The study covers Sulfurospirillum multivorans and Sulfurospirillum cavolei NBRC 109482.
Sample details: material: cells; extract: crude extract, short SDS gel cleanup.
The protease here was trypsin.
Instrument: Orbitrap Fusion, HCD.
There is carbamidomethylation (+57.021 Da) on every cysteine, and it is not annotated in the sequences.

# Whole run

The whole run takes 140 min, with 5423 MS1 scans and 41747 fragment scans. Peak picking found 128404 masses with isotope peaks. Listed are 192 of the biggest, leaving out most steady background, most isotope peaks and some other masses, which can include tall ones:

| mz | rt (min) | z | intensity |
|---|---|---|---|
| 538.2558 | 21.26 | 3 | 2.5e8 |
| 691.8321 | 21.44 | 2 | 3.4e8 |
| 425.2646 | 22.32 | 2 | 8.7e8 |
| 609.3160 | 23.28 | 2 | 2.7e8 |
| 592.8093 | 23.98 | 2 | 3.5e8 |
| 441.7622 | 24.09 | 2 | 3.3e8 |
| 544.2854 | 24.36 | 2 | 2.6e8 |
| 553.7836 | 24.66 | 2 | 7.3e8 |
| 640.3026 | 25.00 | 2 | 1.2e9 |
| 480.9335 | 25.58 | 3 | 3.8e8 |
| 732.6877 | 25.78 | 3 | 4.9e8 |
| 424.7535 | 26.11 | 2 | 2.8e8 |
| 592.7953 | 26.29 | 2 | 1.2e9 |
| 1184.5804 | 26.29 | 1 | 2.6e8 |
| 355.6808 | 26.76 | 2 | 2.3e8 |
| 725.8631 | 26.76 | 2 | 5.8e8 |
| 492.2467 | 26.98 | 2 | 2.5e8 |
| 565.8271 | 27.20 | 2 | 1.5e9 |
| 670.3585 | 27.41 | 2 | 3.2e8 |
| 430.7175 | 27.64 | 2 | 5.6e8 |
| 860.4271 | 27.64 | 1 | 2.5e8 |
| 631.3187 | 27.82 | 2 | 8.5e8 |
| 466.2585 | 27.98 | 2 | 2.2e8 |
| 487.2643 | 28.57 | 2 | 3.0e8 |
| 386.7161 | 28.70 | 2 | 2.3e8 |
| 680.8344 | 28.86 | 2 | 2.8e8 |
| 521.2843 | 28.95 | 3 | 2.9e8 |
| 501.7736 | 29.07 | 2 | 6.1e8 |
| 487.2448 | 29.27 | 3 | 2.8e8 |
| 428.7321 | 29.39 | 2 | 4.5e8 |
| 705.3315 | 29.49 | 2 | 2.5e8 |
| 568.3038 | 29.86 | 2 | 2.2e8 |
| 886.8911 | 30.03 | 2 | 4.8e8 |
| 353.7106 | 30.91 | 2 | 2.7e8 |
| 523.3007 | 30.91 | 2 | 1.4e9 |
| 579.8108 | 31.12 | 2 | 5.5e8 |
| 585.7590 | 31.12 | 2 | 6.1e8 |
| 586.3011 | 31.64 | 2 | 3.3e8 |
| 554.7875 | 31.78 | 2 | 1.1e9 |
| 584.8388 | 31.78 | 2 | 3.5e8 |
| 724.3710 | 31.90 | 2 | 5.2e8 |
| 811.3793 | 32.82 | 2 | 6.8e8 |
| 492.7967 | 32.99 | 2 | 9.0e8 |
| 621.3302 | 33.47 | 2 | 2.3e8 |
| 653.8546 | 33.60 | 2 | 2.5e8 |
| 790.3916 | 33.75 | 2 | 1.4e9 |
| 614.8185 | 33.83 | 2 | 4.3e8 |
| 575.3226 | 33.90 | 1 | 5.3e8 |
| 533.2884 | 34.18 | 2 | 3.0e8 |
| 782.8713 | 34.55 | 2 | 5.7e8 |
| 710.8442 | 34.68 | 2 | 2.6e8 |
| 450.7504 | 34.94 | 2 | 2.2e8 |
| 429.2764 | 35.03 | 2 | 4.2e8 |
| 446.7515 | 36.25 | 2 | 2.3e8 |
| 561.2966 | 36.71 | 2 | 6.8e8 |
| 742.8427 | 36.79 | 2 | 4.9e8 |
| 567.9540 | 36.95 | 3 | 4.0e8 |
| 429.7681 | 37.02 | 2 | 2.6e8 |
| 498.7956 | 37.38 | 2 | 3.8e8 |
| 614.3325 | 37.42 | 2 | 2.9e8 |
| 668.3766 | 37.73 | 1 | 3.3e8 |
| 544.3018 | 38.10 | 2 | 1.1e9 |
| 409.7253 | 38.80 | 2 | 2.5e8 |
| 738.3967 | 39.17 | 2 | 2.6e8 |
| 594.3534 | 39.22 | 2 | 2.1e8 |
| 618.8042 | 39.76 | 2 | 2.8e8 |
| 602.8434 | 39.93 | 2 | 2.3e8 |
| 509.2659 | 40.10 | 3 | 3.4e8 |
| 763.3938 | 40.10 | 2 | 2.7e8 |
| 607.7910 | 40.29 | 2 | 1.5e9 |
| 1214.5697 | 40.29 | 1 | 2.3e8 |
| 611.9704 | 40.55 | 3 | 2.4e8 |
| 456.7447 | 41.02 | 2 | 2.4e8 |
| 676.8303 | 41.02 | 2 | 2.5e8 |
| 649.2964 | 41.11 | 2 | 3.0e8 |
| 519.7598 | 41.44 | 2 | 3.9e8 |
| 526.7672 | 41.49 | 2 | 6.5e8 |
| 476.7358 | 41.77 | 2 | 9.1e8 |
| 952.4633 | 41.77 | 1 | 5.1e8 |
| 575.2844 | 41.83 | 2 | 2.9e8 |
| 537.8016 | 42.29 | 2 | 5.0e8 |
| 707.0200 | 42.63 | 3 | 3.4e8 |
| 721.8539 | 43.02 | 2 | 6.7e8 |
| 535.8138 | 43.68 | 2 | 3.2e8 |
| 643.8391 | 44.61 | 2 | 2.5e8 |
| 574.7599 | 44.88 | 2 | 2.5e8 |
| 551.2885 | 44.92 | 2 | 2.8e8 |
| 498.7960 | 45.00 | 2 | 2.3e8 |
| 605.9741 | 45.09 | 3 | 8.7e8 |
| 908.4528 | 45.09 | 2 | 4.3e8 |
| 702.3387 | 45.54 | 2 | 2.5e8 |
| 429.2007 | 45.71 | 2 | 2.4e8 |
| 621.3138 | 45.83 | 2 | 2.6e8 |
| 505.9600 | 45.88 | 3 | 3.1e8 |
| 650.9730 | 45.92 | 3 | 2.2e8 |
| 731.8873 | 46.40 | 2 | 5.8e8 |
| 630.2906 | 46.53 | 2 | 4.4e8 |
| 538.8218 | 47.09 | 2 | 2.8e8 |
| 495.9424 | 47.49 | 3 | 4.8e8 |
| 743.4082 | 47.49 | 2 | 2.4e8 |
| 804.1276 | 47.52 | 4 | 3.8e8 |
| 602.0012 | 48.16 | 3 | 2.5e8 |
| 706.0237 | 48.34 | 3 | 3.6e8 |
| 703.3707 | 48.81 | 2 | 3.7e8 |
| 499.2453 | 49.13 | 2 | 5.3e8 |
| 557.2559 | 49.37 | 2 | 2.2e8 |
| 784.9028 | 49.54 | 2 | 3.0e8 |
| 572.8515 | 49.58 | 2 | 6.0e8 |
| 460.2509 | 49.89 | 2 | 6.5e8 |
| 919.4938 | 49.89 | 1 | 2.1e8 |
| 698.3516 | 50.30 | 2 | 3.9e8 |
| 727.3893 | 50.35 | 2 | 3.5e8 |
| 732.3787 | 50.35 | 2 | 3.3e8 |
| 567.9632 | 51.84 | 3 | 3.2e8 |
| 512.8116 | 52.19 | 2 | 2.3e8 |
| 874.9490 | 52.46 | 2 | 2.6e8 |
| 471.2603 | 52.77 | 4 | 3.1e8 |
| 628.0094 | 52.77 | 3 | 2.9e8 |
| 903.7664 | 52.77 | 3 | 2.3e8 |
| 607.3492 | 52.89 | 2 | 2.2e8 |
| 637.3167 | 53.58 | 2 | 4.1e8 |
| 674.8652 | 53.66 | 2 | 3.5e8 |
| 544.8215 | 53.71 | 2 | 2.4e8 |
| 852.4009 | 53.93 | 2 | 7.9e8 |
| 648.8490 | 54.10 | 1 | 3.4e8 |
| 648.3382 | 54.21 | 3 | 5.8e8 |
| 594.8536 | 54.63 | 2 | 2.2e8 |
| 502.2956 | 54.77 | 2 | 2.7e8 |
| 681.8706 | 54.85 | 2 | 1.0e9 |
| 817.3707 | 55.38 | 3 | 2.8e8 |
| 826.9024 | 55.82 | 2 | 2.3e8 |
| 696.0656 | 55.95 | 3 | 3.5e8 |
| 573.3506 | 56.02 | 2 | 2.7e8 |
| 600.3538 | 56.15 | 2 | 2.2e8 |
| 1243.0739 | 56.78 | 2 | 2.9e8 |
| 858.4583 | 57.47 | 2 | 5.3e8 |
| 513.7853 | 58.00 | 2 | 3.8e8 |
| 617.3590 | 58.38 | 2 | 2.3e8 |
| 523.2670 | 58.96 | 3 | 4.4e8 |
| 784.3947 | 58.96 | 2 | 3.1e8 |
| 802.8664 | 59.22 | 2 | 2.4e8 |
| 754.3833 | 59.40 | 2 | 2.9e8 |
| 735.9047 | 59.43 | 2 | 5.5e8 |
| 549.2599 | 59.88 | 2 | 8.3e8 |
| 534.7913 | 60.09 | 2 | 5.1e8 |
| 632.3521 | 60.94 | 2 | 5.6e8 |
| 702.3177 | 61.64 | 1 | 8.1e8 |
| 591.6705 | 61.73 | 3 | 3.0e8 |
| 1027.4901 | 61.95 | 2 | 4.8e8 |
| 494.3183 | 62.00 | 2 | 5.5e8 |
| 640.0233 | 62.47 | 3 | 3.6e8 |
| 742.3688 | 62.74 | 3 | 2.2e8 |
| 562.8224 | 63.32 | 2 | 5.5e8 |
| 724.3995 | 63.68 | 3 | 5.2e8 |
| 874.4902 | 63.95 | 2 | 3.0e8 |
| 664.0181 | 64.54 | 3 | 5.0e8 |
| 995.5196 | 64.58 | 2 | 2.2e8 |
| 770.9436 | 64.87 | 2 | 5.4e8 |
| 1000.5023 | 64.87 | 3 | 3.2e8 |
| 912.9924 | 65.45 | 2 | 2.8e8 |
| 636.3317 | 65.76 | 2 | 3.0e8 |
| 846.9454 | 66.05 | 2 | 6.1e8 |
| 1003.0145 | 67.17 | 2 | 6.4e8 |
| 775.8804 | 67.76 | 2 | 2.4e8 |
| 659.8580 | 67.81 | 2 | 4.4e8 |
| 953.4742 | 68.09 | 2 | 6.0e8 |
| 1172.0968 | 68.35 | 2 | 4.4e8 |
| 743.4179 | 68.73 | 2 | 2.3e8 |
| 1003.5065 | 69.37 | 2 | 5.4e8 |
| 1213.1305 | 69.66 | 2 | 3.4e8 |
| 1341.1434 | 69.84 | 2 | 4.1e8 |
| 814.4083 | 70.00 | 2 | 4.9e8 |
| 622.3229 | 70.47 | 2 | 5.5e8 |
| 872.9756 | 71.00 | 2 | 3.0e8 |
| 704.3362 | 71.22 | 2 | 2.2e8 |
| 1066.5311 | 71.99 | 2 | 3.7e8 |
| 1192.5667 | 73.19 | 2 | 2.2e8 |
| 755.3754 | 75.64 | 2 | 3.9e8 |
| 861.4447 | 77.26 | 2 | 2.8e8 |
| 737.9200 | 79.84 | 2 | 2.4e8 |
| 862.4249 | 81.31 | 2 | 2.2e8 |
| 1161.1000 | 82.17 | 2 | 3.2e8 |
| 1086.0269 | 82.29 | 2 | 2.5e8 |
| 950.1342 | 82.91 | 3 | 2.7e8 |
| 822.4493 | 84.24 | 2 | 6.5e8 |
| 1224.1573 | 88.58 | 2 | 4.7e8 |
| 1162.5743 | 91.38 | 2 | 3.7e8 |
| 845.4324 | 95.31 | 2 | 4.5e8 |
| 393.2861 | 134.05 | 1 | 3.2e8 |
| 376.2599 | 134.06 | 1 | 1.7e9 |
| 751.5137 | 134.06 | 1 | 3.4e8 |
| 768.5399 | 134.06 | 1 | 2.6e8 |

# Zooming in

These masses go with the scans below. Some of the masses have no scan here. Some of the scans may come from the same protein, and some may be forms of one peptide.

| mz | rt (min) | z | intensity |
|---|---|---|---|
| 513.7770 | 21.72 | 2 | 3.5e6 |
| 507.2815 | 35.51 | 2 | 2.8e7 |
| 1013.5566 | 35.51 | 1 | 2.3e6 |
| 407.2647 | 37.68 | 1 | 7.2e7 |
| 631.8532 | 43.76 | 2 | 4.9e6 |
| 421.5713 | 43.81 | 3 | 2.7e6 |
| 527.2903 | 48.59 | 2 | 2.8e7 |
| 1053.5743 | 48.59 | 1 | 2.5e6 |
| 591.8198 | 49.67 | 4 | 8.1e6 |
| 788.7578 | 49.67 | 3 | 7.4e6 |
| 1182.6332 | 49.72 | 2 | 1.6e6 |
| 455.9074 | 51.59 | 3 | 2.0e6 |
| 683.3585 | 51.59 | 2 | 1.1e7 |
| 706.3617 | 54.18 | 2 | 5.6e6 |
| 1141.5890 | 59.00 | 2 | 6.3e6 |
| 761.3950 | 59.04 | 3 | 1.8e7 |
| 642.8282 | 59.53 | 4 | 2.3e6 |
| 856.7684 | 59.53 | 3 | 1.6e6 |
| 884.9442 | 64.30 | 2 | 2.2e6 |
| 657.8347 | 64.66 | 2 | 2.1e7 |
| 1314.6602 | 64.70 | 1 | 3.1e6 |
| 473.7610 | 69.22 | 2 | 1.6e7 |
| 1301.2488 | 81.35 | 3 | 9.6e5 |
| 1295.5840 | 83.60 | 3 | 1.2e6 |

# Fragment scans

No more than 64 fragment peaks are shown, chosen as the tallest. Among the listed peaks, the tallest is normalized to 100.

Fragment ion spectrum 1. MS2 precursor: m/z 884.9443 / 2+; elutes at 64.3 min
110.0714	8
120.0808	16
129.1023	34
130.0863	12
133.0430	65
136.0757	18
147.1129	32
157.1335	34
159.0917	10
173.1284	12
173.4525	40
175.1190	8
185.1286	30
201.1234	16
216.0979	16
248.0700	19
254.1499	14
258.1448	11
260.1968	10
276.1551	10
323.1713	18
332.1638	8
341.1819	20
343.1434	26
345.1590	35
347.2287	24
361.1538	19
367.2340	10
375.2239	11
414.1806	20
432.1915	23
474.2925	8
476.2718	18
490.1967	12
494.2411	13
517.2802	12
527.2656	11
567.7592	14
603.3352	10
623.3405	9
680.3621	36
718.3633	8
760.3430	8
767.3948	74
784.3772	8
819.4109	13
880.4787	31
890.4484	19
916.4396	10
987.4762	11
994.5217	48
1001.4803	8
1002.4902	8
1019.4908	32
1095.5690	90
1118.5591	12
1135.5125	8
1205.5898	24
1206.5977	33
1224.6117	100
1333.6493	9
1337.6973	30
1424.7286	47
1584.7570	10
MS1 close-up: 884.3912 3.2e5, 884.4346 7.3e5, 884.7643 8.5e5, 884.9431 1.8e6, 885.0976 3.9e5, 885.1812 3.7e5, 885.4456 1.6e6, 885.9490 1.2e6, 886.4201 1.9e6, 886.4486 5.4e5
What each peak is: y11 (1224.61) | y10 (1095.57) | y7 (767.39) | imm(C(cam)) (133.04) | y9 (994.52) | y13 (1424.73) | y6 (680.36) | b3 (345.16) | y1-H2O (129.10) | a2 (157.13) | y11-H2O (1206.60) | y1 (147.11) | y8 (880.48) | b2 (185.13) | y12 (1337.70) | internal LCS-H2O (343.14) | y3 (347.23) | b4 (432.19) | b4-H2O (414.18) | internal CS (248.07) | internal LCS (361.15) | y4 (476.27) | imm(F) (120.08) | internal TN (216.10) | y1-NH3 (130.09) | internal CSLE (490.20) | internal LSG (258.14) | b5-H2O (527.27) | y2 (260.20) | y14 (1584.76) | y5 (623.34) | b9 (1002.49) | y14-NH3(2+) (784.38)
Leading candidate: ALCSLETNLSGFESIK
P(correct): 99%
From: Carbamoyl phosphate synthase large chain (carB, A0AA86E1A4)
Likely co-fragmented peptide: VTTQTNDGVAM(+15.99)LAQSVEATDEVVEK/3 at m/z 884.43, with b2 (201.12) | y2 (276.16) | y3 (375.22) | y4 (474.29) | y5 (603.34) | y6 (718.36) | b7 (760.34) | y7 (819.41) | y8 (890.45) | b9 (916.44) | b10 (987.48) | y9 (1019.49) | y10 (1118.56) | y11 (1205.59) | y12 (1333.65)

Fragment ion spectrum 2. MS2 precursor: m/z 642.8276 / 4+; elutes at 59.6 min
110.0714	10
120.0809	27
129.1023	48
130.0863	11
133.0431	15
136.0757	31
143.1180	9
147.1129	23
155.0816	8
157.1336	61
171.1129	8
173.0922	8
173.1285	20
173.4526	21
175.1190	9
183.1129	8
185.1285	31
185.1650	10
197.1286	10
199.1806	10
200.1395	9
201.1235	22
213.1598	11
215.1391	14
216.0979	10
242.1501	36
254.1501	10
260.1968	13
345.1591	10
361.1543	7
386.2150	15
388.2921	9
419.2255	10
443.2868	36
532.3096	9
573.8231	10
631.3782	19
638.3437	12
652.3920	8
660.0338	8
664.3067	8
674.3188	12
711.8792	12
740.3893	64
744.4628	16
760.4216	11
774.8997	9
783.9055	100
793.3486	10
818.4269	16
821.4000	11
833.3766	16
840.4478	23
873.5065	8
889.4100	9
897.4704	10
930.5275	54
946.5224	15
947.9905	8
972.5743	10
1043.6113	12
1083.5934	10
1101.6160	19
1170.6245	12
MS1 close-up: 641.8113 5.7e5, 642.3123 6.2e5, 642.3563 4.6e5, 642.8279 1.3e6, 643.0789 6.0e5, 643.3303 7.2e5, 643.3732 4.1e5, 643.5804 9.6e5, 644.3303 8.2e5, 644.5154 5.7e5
Compared with scan 1, the neutral mass is about 799.41 Da heavier. The peaks in common include that scan's b2, b3, y1 and y2.
What each peak is: y14(2+) (783.91) | y13(2+) (740.39) | a2 (157.13) | y1-H2O (129.10) | b2 (185.13) | imm(F) (120.08) | y1 (147.11) | y15(2+) (840.45) | internal SL (201.12) | internal SL-CO (173.13) | y7 (818.43) | imm(C(cam)) (133.04) | y8 (946.52) | y2 (260.20) | y11(2+) (638.34) | b6 (674.32) | y12(2+) (711.88) | y1-NH3 (130.09) | internal TN (216.10) | y16(2+) (897.47) | b3 (345.16) | y10(2+) (573.82) | y3 (388.29) | b8 (889.41) | y14-H2O(2+) (774.90) | internal KA (200.14) | y17(2+) (947.99) | internal SL-H2O (183.11) | internal LCS (361.15)
Leading candidate: ALCSLETNLSGFESIKADEDKLK
P(correct): 99%
From: Carbamoyl phosphate synthase large chain (carB, A0AA86E1A4)

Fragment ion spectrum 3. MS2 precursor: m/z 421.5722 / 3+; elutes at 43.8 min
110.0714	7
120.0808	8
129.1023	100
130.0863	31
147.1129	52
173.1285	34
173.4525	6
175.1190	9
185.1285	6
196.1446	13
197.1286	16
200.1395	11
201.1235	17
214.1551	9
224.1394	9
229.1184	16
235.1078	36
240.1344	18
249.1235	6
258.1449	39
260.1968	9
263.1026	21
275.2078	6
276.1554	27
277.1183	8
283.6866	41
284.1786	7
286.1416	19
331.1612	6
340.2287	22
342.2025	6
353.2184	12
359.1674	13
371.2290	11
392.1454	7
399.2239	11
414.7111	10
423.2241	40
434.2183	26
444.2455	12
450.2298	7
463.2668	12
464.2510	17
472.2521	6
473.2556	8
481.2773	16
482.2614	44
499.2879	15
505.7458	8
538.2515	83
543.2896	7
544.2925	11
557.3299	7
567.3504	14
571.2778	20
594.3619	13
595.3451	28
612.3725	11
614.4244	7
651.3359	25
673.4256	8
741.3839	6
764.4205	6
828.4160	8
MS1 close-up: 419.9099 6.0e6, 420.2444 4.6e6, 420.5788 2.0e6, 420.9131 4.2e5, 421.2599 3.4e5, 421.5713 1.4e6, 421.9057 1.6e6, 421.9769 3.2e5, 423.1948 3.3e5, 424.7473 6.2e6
What each peak is: y1-H2O (129.10) | y4 (538.25) | y1 (147.11) | b4-NH3 (482.26) | y3 (423.22) | y2-H2O (258.14) | internal DF-CO (235.11) | y1-NH3 (130.09) | b5-NH3 (595.35) | y2 (276.16) | y5 (651.34) | internal DF (263.10) | internal ID-CO (201.12) | b4-H2O (481.28) | internal ID (229.12) | b4 (499.29) | b5-H2O (594.36) | b3-NH3 (353.22) | internal IKE (371.23) | b5 (612.37) | a2 (214.16) | b2-H2O (224.14) | imm(F) (120.08) | internal FE (277.12) | internal DFE (392.15) | internal FE-CO (249.12) | internal IID (342.20) | y6 (764.42)
Leading candidate: QIKEIIDFEK
P(correct): 99%
From: Carbamoyl phosphate synthase large chain (carB, A0AA86E1A4)

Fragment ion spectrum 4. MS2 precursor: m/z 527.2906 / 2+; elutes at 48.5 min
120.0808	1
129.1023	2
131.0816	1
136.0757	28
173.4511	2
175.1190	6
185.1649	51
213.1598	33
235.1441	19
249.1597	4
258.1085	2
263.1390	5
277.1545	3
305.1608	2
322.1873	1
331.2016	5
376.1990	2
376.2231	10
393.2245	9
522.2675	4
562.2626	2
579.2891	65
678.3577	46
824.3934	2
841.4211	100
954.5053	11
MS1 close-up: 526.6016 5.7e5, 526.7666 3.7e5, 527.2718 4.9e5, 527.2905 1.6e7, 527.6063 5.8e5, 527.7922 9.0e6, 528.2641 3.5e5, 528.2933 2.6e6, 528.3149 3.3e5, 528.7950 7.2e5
What each peak is: y7 (841.42) | y5 (579.29) | a2 (185.16) | y6 (678.36) | b2 (213.16) | imm(Y) (136.08) | internal YV-CO (235.14) | y8 (954.51) | b3 (376.22) | y3 (393.22) | y1 (175.12) | internal YV (263.14) | internal LY-CO (249.16) | y4 (522.27) | internal LY (277.15) | y2-NH3 (305.16) | y5-NH3 (562.26) | y3-NH3 (376.20) | y7-NH3 (824.39) | internal GEA (258.11) | y2 (322.19) | imm(F) (120.08)
Leading candidate: VLYVGEAFR
P(correct): 99%
From: Carbamoyl phosphate synthase large chain (carB, A0AA86E1A4)

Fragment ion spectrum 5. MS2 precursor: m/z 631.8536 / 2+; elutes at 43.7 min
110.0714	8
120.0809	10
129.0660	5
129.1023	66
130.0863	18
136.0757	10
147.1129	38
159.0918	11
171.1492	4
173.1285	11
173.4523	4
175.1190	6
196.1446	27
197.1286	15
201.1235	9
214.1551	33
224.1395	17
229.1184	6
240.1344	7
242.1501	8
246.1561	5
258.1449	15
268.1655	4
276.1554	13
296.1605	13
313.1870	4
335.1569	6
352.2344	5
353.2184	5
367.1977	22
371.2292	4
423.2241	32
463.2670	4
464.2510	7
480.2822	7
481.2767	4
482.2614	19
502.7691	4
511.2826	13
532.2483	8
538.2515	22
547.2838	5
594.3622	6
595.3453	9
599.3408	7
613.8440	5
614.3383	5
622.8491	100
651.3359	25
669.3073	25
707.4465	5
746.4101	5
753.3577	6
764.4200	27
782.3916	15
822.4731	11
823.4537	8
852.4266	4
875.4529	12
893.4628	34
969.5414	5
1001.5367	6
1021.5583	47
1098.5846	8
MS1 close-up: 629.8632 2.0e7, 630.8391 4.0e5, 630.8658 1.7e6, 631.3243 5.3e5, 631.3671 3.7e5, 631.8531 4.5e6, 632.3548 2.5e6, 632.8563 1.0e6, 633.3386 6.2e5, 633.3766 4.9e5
The same neutral mass as scan 3, at another charge and at about the same time. The peaks in common include scan 3's y1, y2, y3, y4, y5 and y6.
What each peak is: precursor-H2O(2+) (622.85) | y1-H2O (129.10) | y8 (1021.56) | y1 (147.11) | y7 (893.46) | a2 (214.16) | y3 (423.22) | y6 (764.42) | y5 (651.34) | y4 (538.25) | b4-NH3 (482.26) | y1-NH3 (130.09) | b2-H2O (224.14) | y2-H2O (258.14) | y2 (276.16) | y8(2+) (511.28) | y7-H2O (875.45) | b7-H2O (822.47) | imm(F) (120.08) | b5-NH3 (595.35) | internal ID-CO (201.12) | b9-H2O (1098.58) | b7-NH3 (823.45) | b2 (242.15) | b5-H2O (594.36) | internal ID (229.12) | b3-H2O (352.23) | y6-H2O (746.41) | b8-H2O (969.54) | b6-H2O (707.45) | b3-NH3 (353.22) | internal IKE (371.23) | b4-H2O (481.28) | y8-NH3(2+) (502.77)
Leading candidate: QIKEIIDFEK
P(correct): 99%
From: Carbamoyl phosphate synthase large chain (carB, A0AA86E1A4)

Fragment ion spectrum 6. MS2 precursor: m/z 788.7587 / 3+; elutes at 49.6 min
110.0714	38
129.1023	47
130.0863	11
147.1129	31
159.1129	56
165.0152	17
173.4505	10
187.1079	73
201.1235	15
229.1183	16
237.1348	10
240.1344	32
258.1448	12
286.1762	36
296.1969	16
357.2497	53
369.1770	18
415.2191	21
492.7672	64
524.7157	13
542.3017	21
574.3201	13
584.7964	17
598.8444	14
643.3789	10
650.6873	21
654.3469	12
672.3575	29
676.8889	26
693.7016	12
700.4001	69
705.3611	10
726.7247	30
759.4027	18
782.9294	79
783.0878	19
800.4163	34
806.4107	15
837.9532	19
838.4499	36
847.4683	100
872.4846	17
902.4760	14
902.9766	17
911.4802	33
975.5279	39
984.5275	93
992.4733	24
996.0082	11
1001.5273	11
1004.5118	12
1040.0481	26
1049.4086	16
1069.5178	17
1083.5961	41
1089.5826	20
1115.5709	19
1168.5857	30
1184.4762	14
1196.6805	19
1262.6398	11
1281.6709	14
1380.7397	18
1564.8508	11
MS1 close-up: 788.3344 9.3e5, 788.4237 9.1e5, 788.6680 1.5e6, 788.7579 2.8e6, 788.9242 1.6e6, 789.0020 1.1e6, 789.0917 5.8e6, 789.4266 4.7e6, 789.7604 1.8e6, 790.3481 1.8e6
What each peak is: y8 (847.47) | y9 (984.53) | y15(2+) (782.93) | b2 (187.11) | y7 (700.40) | y9(2+) (492.77) | a2 (159.11) | y3 (357.25) | y1-H2O (129.10) | y10 (1083.60) | y18(2+) (975.53) | imm(H) (110.07) | b3 (286.18) | y16-NH3(2+) (838.45) | b7 (800.42) | y17(2+) (911.48) | internal EK-H2O (240.13) | y1 (147.11) | b11 (1168.59) | y20(3+) (726.72) | b6 (672.36) | y19(2+) (1040.05) | y13(2+) (676.89) | b4 (415.22) | y10(2+) (542.30) | y20(2+) (1089.58) | y11 (1196.68) | y16-H2O(2+) (837.95) | precursor-NH3(3+) (783.09) | internal PDGV (369.18) | b14(2+) (759.40) | b13 (1380.74) | y17-H2O(2+) M+1 (902.98) | b11(2+) (584.80) | b10 (1069.52) | internal VE (229.12) | y11(2+) (598.84) | b12 (1281.67) | y17-H2O(2+) (902.48) | internal EK (258.14) | y19(3+) (693.70) | b19(2+) (1004.51) | b6-H2O (654.35) | y1-NH3 (130.09) | y15 (1564.85) | y6 (643.38) | internal VH (237.13)
Leading candidate: SVVEKEQPDGVIVHFGGQTPLK
P(correct): 99%
From: Carbamoyl phosphate synthase large chain (carB, A0AA86E1A4)
Likely co-fragmented peptide: LSLFNESTTSLHVK/2 at m/z 788.42, with b2 (201.12) | y8 (872.48) | y9 (1001.53) | y10 (1115.57) | y11 (1262.64)

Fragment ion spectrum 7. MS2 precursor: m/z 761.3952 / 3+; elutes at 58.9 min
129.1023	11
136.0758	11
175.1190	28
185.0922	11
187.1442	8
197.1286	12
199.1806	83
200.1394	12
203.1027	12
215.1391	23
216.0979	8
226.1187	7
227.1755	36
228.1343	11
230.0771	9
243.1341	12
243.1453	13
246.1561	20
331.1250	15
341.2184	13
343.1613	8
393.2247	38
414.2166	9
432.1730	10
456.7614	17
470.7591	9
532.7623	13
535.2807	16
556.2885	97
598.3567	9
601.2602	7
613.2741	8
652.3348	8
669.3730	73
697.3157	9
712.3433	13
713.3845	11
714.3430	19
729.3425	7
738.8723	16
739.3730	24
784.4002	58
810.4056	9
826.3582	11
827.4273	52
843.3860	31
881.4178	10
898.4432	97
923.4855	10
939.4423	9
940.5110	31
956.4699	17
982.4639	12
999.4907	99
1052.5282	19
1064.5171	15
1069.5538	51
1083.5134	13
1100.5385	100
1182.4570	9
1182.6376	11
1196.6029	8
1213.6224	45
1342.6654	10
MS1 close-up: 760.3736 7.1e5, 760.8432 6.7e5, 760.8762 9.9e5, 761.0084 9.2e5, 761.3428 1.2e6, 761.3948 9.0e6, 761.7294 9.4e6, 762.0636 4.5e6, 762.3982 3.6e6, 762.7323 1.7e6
What each peak is: y9 (1100.54) | y8 (999.49) | y4 (556.29) | y7 (898.44) | a2 (199.18) | y5 (669.37) | y6 (784.40) | b7 (827.43) | b9 (1069.55) | y10 (1213.62) | y3 (393.22) | b2 (227.18) | b8 (940.51) | y1 (175.12) | internal LT (215.14) | y2 (246.16) | b9-NH3 (1052.53) | b9(2+) (535.28) | internal TND (331.13) | y9-NH3 (1083.51) | internal NK (243.15) | b3 (341.22) | internal LT-H2O (197.13) | internal LE (243.13) | y8-NH3 (982.46) | internal TT (203.10) | internal IN-CO (200.14) | b6 (713.38) | internal TT-H2O (185.09) | imm(Y) (136.08) | b10 (1182.64) | internal IN (228.13) | y7-NH3 (881.42) | internal TTND (432.17) | y11 (1342.67) | b8-NH3 (923.49) | internal DN (230.08) | b8(2+) (470.76) | b7-NH3 (810.41) | b7(2+) (414.22) | b5 (598.36) | internal DNL (343.16) | y10-NH3 (1196.60) | internal TN (216.10) | internal LT-CO (187.14)
Leading candidate: LINKEDNLELTTNDIYFAR
P(correct): 99%
From: Carbamoyl phosphate synthase large chain (carB, A0AA86E1A4)

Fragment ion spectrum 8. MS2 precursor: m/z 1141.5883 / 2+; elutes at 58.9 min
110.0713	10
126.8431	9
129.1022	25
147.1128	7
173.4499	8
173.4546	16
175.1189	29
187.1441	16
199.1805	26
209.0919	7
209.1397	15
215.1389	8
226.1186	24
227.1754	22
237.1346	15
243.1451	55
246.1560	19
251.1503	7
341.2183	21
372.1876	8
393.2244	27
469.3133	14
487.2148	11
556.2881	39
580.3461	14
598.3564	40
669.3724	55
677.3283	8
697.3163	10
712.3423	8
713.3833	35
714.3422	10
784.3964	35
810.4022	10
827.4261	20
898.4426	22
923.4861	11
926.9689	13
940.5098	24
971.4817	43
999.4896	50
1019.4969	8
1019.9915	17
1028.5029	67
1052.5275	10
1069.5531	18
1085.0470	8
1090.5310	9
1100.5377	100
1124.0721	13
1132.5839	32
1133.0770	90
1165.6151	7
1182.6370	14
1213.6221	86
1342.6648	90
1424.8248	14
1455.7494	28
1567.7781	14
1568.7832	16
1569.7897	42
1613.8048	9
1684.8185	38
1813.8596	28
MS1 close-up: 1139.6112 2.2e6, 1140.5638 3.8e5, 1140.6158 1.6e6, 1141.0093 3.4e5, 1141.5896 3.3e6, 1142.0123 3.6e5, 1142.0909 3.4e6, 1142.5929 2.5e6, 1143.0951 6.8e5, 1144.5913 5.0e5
The same neutral mass as scan 7, in a different charge state and at about the same time. Shared peaks include scan 7's y4, y5, y6, y7, y8, y9, y10 and y11.
What each peak is: y9 (1100.54) | precursor-NH3(2+) (1133.08) | y11 (1342.66) | y10 (1213.62) | y17(2+) (1028.50) | y5 (669.37) | internal NK (243.15) | y8 (999.49) | y16(2+) (971.48) | y13 (1569.79) | b5 (598.36) | y4 (556.29) | y14 (1684.82) | b6 (713.38) | y6 (784.40) | precursor-H2O(2+) (1132.58) | y1 (175.12) | y15 (1813.86) | y12 (1455.75) | y3 (393.22) | a2 (199.18) | b8 (940.51) | y7 (898.44) | b2 (227.18) | b3 (341.22) | b7 (827.43) | y2 (246.16) | b9 (1069.55) | y17-NH3(2+) (1019.99) | internal LT-CO (187.14) | b10 (1182.64) | b4 (469.31) | b5-H2O (580.35) | internal NKED (487.21) | b8-NH3 (923.49) | b9-NH3 (1052.53) | b7-NH3 (810.40) | b14 (1613.80) | internal NKE (372.19) | y17-H2O(2+) (1019.50) | internal LT (215.14) | y18(2+) (1085.05) | b10-NH3 (1165.62)
Leading candidate: LINKEDNLELTTNDIYFAR
P(correct): 99%
From: Carbamoyl phosphate synthase large chain (carB, A0AA86E1A4)

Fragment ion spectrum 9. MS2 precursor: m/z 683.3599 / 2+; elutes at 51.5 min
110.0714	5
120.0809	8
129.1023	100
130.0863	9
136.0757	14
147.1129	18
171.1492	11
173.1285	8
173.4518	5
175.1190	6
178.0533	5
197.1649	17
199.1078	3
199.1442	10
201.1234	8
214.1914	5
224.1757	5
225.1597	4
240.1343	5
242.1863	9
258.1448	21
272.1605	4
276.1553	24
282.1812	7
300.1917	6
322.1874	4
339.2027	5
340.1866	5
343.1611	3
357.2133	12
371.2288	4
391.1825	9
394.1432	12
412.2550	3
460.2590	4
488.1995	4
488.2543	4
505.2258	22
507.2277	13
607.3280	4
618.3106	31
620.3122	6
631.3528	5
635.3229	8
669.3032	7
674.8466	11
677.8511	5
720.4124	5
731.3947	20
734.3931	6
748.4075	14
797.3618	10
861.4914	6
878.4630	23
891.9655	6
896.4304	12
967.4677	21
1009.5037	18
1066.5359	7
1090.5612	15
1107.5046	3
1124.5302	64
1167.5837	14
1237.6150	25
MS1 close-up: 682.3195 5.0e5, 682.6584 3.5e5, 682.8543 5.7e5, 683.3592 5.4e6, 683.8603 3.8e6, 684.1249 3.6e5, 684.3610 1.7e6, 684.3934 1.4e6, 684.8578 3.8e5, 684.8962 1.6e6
What each peak is: y1-H2O (129.10) | y9 (1124.53) | y5 (618.31) | y10 (1237.62) | y2 (276.16) | y7 (878.46) | y4 (505.23) | y2-H2O (258.14) | y6 (731.39) | y8 (1009.50) | y1 (147.11) | b9 (1090.56) | b6 (748.41) | internal IDMF (507.23) | internal DMF (394.14) | b3 (357.21) | precursor-NH3(2+) (674.85) | y3 (391.18) | b2 (242.19) | y1-NH3 (130.09) | b5 (635.32) | imm(F) (120.08) | b7 (861.49) | a6 (720.41) | a2 (214.19) | b3-NH3 (340.19) | b2-H2O (224.18) | b3-H2O (339.20) | y4-NH3 (488.20) | b4 (488.25) | a5 (607.33) | b2-NH3 (225.16) | a4 (460.26) | y9-NH3 (1107.50) | internal LND (343.16)
Leading candidate: KIDMFILNDEK
P(correct): 99%
From: Carbamoyl phosphate synthase large chain (carB, A0AA86E1A4)

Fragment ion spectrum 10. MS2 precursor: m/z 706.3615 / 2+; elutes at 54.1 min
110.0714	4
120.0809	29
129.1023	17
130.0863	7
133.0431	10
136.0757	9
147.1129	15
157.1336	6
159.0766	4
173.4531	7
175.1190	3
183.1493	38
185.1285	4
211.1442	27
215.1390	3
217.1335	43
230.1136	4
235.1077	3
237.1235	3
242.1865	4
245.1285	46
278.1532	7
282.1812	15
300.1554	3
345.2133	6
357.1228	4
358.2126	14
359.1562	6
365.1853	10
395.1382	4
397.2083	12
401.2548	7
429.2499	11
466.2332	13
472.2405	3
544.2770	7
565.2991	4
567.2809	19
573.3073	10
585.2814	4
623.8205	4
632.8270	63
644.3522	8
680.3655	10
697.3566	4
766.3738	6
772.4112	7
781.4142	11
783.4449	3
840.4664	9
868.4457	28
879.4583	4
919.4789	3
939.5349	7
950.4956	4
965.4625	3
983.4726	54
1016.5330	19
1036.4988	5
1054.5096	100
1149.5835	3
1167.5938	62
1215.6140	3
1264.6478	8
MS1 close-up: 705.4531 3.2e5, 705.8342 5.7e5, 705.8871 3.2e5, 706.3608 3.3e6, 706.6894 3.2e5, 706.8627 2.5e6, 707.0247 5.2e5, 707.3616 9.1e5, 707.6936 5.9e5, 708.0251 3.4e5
What each peak is: y10 (1054.51) | y12(2+) (632.83) | y11 (1167.59) | y9 (983.47) | b2 (245.13) | a2 (217.13) | internal PL-CO (183.15) | imm(F) (120.08) | y8 (868.45) | internal PL (211.14) | y5 (567.28) | y1-H2O (129.10) | internal PLA (282.18) | y1 (147.11) | b3 (358.21) | y4 (466.23) | internal PLAD (397.21) | y7 (781.41) | b4 (429.25) | y6 (680.37) | y3 (365.19) | y12 (1264.65) | y1-NH3 (130.09) | y2 (278.15) | b5 (544.28) | a4 (401.25) | internal LA-CO (157.13) | y10-H2O (1036.50) | internal LA (185.13) | precursor-H2O(2+) (697.36) | y12-H2O(2+) (623.82) | y9-H2O (965.46) | internal LAD (300.16) | internal TL (215.14) | y11-H2O (1149.58)
Leading candidate: FPLADSTLTTSMK
P(correct): 99%
From: Carbamoyl phosphate synthase large chain (carB, A0AA86E1A4)

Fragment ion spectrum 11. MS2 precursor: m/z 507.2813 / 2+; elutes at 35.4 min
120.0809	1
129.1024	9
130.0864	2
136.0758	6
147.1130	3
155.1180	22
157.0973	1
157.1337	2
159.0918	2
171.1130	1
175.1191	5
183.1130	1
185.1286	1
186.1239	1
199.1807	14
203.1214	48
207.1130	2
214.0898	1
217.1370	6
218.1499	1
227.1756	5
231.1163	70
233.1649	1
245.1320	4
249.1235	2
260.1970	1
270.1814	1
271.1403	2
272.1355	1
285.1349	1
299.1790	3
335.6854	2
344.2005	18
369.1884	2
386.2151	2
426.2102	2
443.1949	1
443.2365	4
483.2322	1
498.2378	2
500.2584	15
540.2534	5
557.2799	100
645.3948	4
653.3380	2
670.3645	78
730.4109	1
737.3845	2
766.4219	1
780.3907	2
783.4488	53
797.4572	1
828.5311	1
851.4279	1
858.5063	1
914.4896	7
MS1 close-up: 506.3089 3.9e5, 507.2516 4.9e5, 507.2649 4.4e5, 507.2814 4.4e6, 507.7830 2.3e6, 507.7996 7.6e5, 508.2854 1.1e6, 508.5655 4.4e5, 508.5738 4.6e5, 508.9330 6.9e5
What each peak is: y6 (557.28) | y7 (670.36) | b2 (231.12) | y8 (783.45) | a2 (203.12) | b3 (344.20) | y5 (500.26) | internal II-CO (199.18) | y9 (914.49) | internal MI-CO (217.14) | internal II (227.18) | y1 (175.12) | y6-NH3 (540.25) | y4 (443.24) | internal MI (245.13) | y7-NH3 (653.34) | y3 (386.22) | y3-NH3 (369.19) | y7(2+) (335.69) | y4-NH3 (426.21) | y5-NH3 (483.23) | y2-NH3 (272.14) | y8-NH3 (766.42) | internal IG (171.11)
Leading candidate: VMIIGGGPNR
P(correct): 99%
From: Carbamoyl phosphate synthase large chain (carB, A0AA86E1A4)
Likely co-fragmented peptide: GVNVGGVITAK/2 at m/z 507.80, with y1 (147.11) | b2 (157.10) | y2 (218.15) | b3 (271.14) | y7 (645.39) | b9 (797.46) | y9 (858.51)

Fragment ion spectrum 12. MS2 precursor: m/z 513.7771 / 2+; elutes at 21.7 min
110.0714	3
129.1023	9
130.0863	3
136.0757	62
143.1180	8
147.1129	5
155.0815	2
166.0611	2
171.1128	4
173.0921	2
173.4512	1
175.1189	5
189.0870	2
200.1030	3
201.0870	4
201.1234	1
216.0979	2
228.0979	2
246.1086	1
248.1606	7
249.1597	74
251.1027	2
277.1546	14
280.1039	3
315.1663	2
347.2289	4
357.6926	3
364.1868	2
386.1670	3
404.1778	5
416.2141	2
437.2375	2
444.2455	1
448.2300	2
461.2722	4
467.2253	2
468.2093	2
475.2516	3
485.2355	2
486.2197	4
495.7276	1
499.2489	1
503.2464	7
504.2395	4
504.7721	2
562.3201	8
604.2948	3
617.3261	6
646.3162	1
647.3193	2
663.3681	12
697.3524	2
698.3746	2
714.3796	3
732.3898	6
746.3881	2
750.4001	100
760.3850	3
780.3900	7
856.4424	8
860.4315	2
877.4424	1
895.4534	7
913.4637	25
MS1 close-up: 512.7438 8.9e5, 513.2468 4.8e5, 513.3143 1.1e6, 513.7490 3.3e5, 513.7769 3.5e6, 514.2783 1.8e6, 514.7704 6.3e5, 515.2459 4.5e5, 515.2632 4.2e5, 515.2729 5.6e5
What each peak is: y7 (750.40) | a2 (249.16) | imm(Y) (136.08) | y8 (913.46) | b2 (277.15) | y6 (663.37) | y1-H2O (129.10) | y5 (562.32) | y2 (248.16) | y8-H2O (895.45) | y7-H2O (732.39) | y1 (147.11) | internal STTN (404.18) | y4 (461.27) | y3 (347.23) | y1-NH3 (130.09) | internal TN (216.10) | internal ST (189.09) | internal YS (251.10) | internal TNV (315.17) | precursor-H2O(2+) (504.77) | internal TTNV (416.21) | y8-H2O(2+) (448.23) | b3 (364.19) | y4-NH3 (444.25) | internal VT (201.12)
Leading candidate: LYSTTNVTK
P(correct): 99%
From: Carbamoyl phosphate synthase large chain (carB, A0AA86E1A4)

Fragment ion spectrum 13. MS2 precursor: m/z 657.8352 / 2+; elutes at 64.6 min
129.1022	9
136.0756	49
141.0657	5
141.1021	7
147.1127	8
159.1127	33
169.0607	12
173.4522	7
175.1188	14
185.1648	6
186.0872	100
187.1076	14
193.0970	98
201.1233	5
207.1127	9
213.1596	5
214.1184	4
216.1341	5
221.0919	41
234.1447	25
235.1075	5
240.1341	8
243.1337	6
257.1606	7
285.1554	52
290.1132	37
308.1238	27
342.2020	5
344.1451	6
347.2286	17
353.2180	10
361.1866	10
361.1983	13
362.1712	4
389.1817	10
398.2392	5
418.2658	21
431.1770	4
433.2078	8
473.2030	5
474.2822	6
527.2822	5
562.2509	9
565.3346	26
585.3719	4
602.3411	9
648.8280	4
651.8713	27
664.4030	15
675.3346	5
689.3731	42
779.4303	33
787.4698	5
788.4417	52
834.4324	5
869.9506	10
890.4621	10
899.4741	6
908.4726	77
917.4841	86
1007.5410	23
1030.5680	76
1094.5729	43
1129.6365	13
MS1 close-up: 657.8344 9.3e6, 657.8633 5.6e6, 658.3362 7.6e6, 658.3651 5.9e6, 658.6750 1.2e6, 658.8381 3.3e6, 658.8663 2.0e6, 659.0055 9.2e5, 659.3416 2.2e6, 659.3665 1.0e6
What each peak is: a2 (193.10) | y8 (908.47) | imm(Y) (136.08) | y10 (1094.57) | b2 (221.09) | b3-H2O (290.11) | internal SV-CO (159.11) | y7 (779.43) | b3 (308.12) | y5 (565.33) | y2 (234.14) | y9 (1007.54) | y4 (418.27) | y3 (347.23) | y6 (664.40) | internal SV (187.11) | y8-H2O (890.46) | b4-H2O (389.18) | y1-H2O (129.10) | internal DVFA (433.21) | y1 (147.11) | internal VED (344.15) | internal LS (201.12) | y2-H2O (216.13) | internal DVF (362.17) | internal SVED (431.18) | precursor-H2O(2+) (648.83)
Leading candidate: GYSVEDVFALSK
P(correct): 99%
From: Carbamoyl phosphate synthase large chain (carB, A0AA86E1A4)
Likely co-fragmented peptide: ANVLEVSQLWR/2 at m/z 657.86, with y1 (175.12) | b2 (186.09) | b3 (285.16) | y2 (361.20) | b4 (398.24) | y3 (474.28) | b5 (527.28) | y4 (602.34) | y5 (689.37) | y6 (788.44) | y7 (917.48) | y8 (1030.57) | y9 (1129.64)

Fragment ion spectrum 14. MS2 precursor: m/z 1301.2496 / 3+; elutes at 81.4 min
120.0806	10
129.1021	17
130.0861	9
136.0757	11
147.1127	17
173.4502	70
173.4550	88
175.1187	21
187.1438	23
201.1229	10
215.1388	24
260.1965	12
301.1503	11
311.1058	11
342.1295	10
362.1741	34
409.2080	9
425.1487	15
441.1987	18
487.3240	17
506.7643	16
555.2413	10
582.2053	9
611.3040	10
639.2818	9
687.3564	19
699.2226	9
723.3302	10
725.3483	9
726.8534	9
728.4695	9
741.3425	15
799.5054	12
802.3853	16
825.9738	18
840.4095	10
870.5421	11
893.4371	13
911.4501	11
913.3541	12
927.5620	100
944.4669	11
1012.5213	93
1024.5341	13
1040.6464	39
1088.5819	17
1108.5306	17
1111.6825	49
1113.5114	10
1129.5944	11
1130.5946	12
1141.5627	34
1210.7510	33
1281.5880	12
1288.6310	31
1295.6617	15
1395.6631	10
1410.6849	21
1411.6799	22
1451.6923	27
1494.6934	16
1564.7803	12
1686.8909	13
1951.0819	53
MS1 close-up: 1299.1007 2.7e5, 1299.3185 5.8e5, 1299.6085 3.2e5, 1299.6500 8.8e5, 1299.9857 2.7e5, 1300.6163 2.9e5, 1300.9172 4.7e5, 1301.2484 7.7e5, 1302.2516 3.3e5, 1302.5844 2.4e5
What each peak is: y8 (1012.52) | b3 (362.17) | y9 (1141.56) | y10 (1288.63) | y11 (1451.69) | b2 (215.14) | a2 (187.14) | y1 (175.12) | y5 (687.36) | y8(2+) (506.76) | y25(2+) (1494.69) | y6 (802.39) | internal M(+15.99)YN (425.15) | y12 (1564.78) | b7 (913.35) | y21(2+) (1281.59) | imm(Y) (136.08) | imm(F) (120.08) | b5 (639.28)
Leading candidate: TIM(+15.99)YNCNPETVSTDYDTSDILYFEPIDFEHVR selected as M+1
P(correct): 90%
From: Carbamoyl phosphate synthase large chain (carB, A0AA86E1A4)

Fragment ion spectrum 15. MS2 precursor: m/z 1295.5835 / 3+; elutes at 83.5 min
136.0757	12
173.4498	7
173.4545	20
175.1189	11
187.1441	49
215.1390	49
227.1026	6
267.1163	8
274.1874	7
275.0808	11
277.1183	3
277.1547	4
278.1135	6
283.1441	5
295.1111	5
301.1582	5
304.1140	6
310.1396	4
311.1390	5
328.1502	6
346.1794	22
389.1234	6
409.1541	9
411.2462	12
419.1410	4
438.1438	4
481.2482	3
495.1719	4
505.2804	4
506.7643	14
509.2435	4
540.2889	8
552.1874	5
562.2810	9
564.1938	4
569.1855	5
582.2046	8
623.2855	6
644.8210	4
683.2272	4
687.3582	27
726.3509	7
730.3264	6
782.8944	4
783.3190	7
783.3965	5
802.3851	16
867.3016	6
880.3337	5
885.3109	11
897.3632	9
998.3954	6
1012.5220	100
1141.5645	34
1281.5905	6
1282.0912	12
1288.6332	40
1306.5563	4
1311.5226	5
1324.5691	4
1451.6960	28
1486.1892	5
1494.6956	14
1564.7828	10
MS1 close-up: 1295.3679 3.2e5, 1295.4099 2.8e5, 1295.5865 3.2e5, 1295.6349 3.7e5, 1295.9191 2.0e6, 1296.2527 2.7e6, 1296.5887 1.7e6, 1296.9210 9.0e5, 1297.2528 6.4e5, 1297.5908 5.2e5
What each peak is: y8 (1012.52) | b2 (215.14) | a2 (187.14) | y10 (1288.63) | y9 (1141.56) | y11 (1451.70) | y5 (687.36) | b3 (346.18) | y6 (802.39) | y25(2+) (1494.70) | y8(2+) (506.76) | y3 (411.25) | y21(2+) M+1 (1282.09) | imm(Y) (136.08) | internal NC (275.08) | y1 (175.12) | y12 (1564.78) | internal MYN (409.15) | b7 (897.36) | y9-H2O(2+) (562.28) | y4 (540.29) | internal MY-CO (267.12) | y11(2+) (726.35) | b6 (783.32) | y2 (274.19) | b5 (623.29) | y21(2+) (1281.59) | internal STD (304.11) | internal YN (278.11) | internal PET (328.15) | internal PE (227.10) | internal NCN (389.12) | y12(2+) M+1 (783.40) | internal YF (311.14) | internal YNCN (552.19) | y25-NH3(2+) (1486.19) | internal YF-CO (283.14) | internal MY (295.11) | b7-NH3 (880.33) | internal MYNC (569.19) | internal YNC (438.14) | y12(2+) (782.89) | b4 (509.24) | y10(2+) (644.82) | internal PET-H2O (310.14) | internal DTSD (419.14) | internal TDYD (495.17) | internal LY (277.15) | b11-NH3 (1306.56) | internal FE (277.12) | a4 (481.25)
Leading candidate: TIMYNCNPETVSTDYDTSDILYFEPIDFEHVR
P(correct): 99%
From: Carbamoyl phosphate synthase large chain (carB, A0AA86E1A4)

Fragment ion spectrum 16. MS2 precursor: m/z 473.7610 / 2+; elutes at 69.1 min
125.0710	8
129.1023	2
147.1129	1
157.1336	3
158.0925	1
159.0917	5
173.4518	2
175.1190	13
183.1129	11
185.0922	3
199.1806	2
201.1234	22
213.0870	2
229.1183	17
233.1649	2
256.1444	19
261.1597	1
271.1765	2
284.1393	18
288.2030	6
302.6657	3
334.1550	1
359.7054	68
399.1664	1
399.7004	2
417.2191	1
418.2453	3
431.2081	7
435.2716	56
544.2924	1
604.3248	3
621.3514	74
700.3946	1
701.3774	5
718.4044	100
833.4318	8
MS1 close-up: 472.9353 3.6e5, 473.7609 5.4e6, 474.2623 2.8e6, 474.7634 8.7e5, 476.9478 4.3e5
What each peak is: y5 (718.40) | y4 (621.35) | y5(2+) (359.71) | y3 (435.27) | a2 (201.12) | internal PW-CO (256.14) | internal PW (284.14) | b2 (229.12) | y1 (175.12) | y6 (833.43) | internal PWF (431.21) | y2 (288.20) | imm(W) (159.09) | y5-NH3 (701.38) | y4-NH3(2+) (302.67) | internal DP-CO (185.09) | y3-NH3 (418.25) | y4-NH3 (604.32) | y2-NH3 (271.18) | internal DP (213.09) | internal FL-CO (233.16) | internal PWFL (544.29) | internal FL (261.16) | y1-NH3 (158.09) | y6(2+) (417.22) | internal WF (334.16) | internal DPW (399.17)
Leading candidate: IDPWFLR
P(correct): 99%
From: Carbamoyl phosphate synthase large chain (carB, A0AA86E1A4)

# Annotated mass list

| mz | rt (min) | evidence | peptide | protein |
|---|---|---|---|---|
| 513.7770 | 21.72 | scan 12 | LYSTTNVTK | carB |
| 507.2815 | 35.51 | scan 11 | VMIIGGGPNR | carB |
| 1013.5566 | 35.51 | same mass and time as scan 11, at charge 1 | VMIIGGGPNR | carB |
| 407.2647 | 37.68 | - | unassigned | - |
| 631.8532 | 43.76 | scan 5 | QIKEIIDFEK | carB |
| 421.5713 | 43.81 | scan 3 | QIKEIIDFEK | carB |
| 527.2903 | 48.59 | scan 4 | VLYVGEAFR | carB |
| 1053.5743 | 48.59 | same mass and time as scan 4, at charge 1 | VLYVGEAFR | carB |
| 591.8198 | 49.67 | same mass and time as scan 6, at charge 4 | SVVEKEQPDGVIVHFGGQTPLK | carB |
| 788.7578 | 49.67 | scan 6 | SVVEKEQPDGVIVHFGGQTPLK | carB |
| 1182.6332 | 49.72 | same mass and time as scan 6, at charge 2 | SVVEKEQPDGVIVHFGGQTPLK | carB |
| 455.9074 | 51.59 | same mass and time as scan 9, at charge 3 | KIDMFILNDEK | carB |
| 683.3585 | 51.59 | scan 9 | KIDMFILNDEK | carB |
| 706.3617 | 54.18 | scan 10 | FPLADSTLTTSMK | carB |
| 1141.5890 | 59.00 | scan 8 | LINKEDNLELTTNDIYFAR | carB |
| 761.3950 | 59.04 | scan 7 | LINKEDNLELTTNDIYFAR | carB |
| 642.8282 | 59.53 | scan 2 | ALCSLETNLSGFESIKADEDKLK | carB |
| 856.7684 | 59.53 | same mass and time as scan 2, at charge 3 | ALCSLETNLSGFESIKADEDKLK | carB |
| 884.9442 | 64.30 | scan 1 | ALCSLETNLSGFESIK | carB |
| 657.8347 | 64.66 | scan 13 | GYSVEDVFALSK | carB |
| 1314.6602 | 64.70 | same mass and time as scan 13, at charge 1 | GYSVEDVFALSK | carB |
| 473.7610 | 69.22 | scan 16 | IDPWFLR | carB |
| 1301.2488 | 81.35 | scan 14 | TIM(+15.99)YNCNPETVSTDYDTSDILYFEPIDFEHVR selected as M+1 | carB |
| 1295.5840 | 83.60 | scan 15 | TIMYNCNPETVSTDYDTSDILYFEPIDFEHVR | carB |

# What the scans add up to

- Scans 1, 2, 3, 4, 5, 6, 7, 8, 9, 10, 11, 12, 13, 14, 15 and 16: 13 peptides of Carbamoyl phosphate synthase large chain (carB, A0AA86E1A4). These scans cover residues 363-375, 394-416, 427-435, 437-476, 494-512, 538-546, 560-569 and 594-647 of its 1085 residues.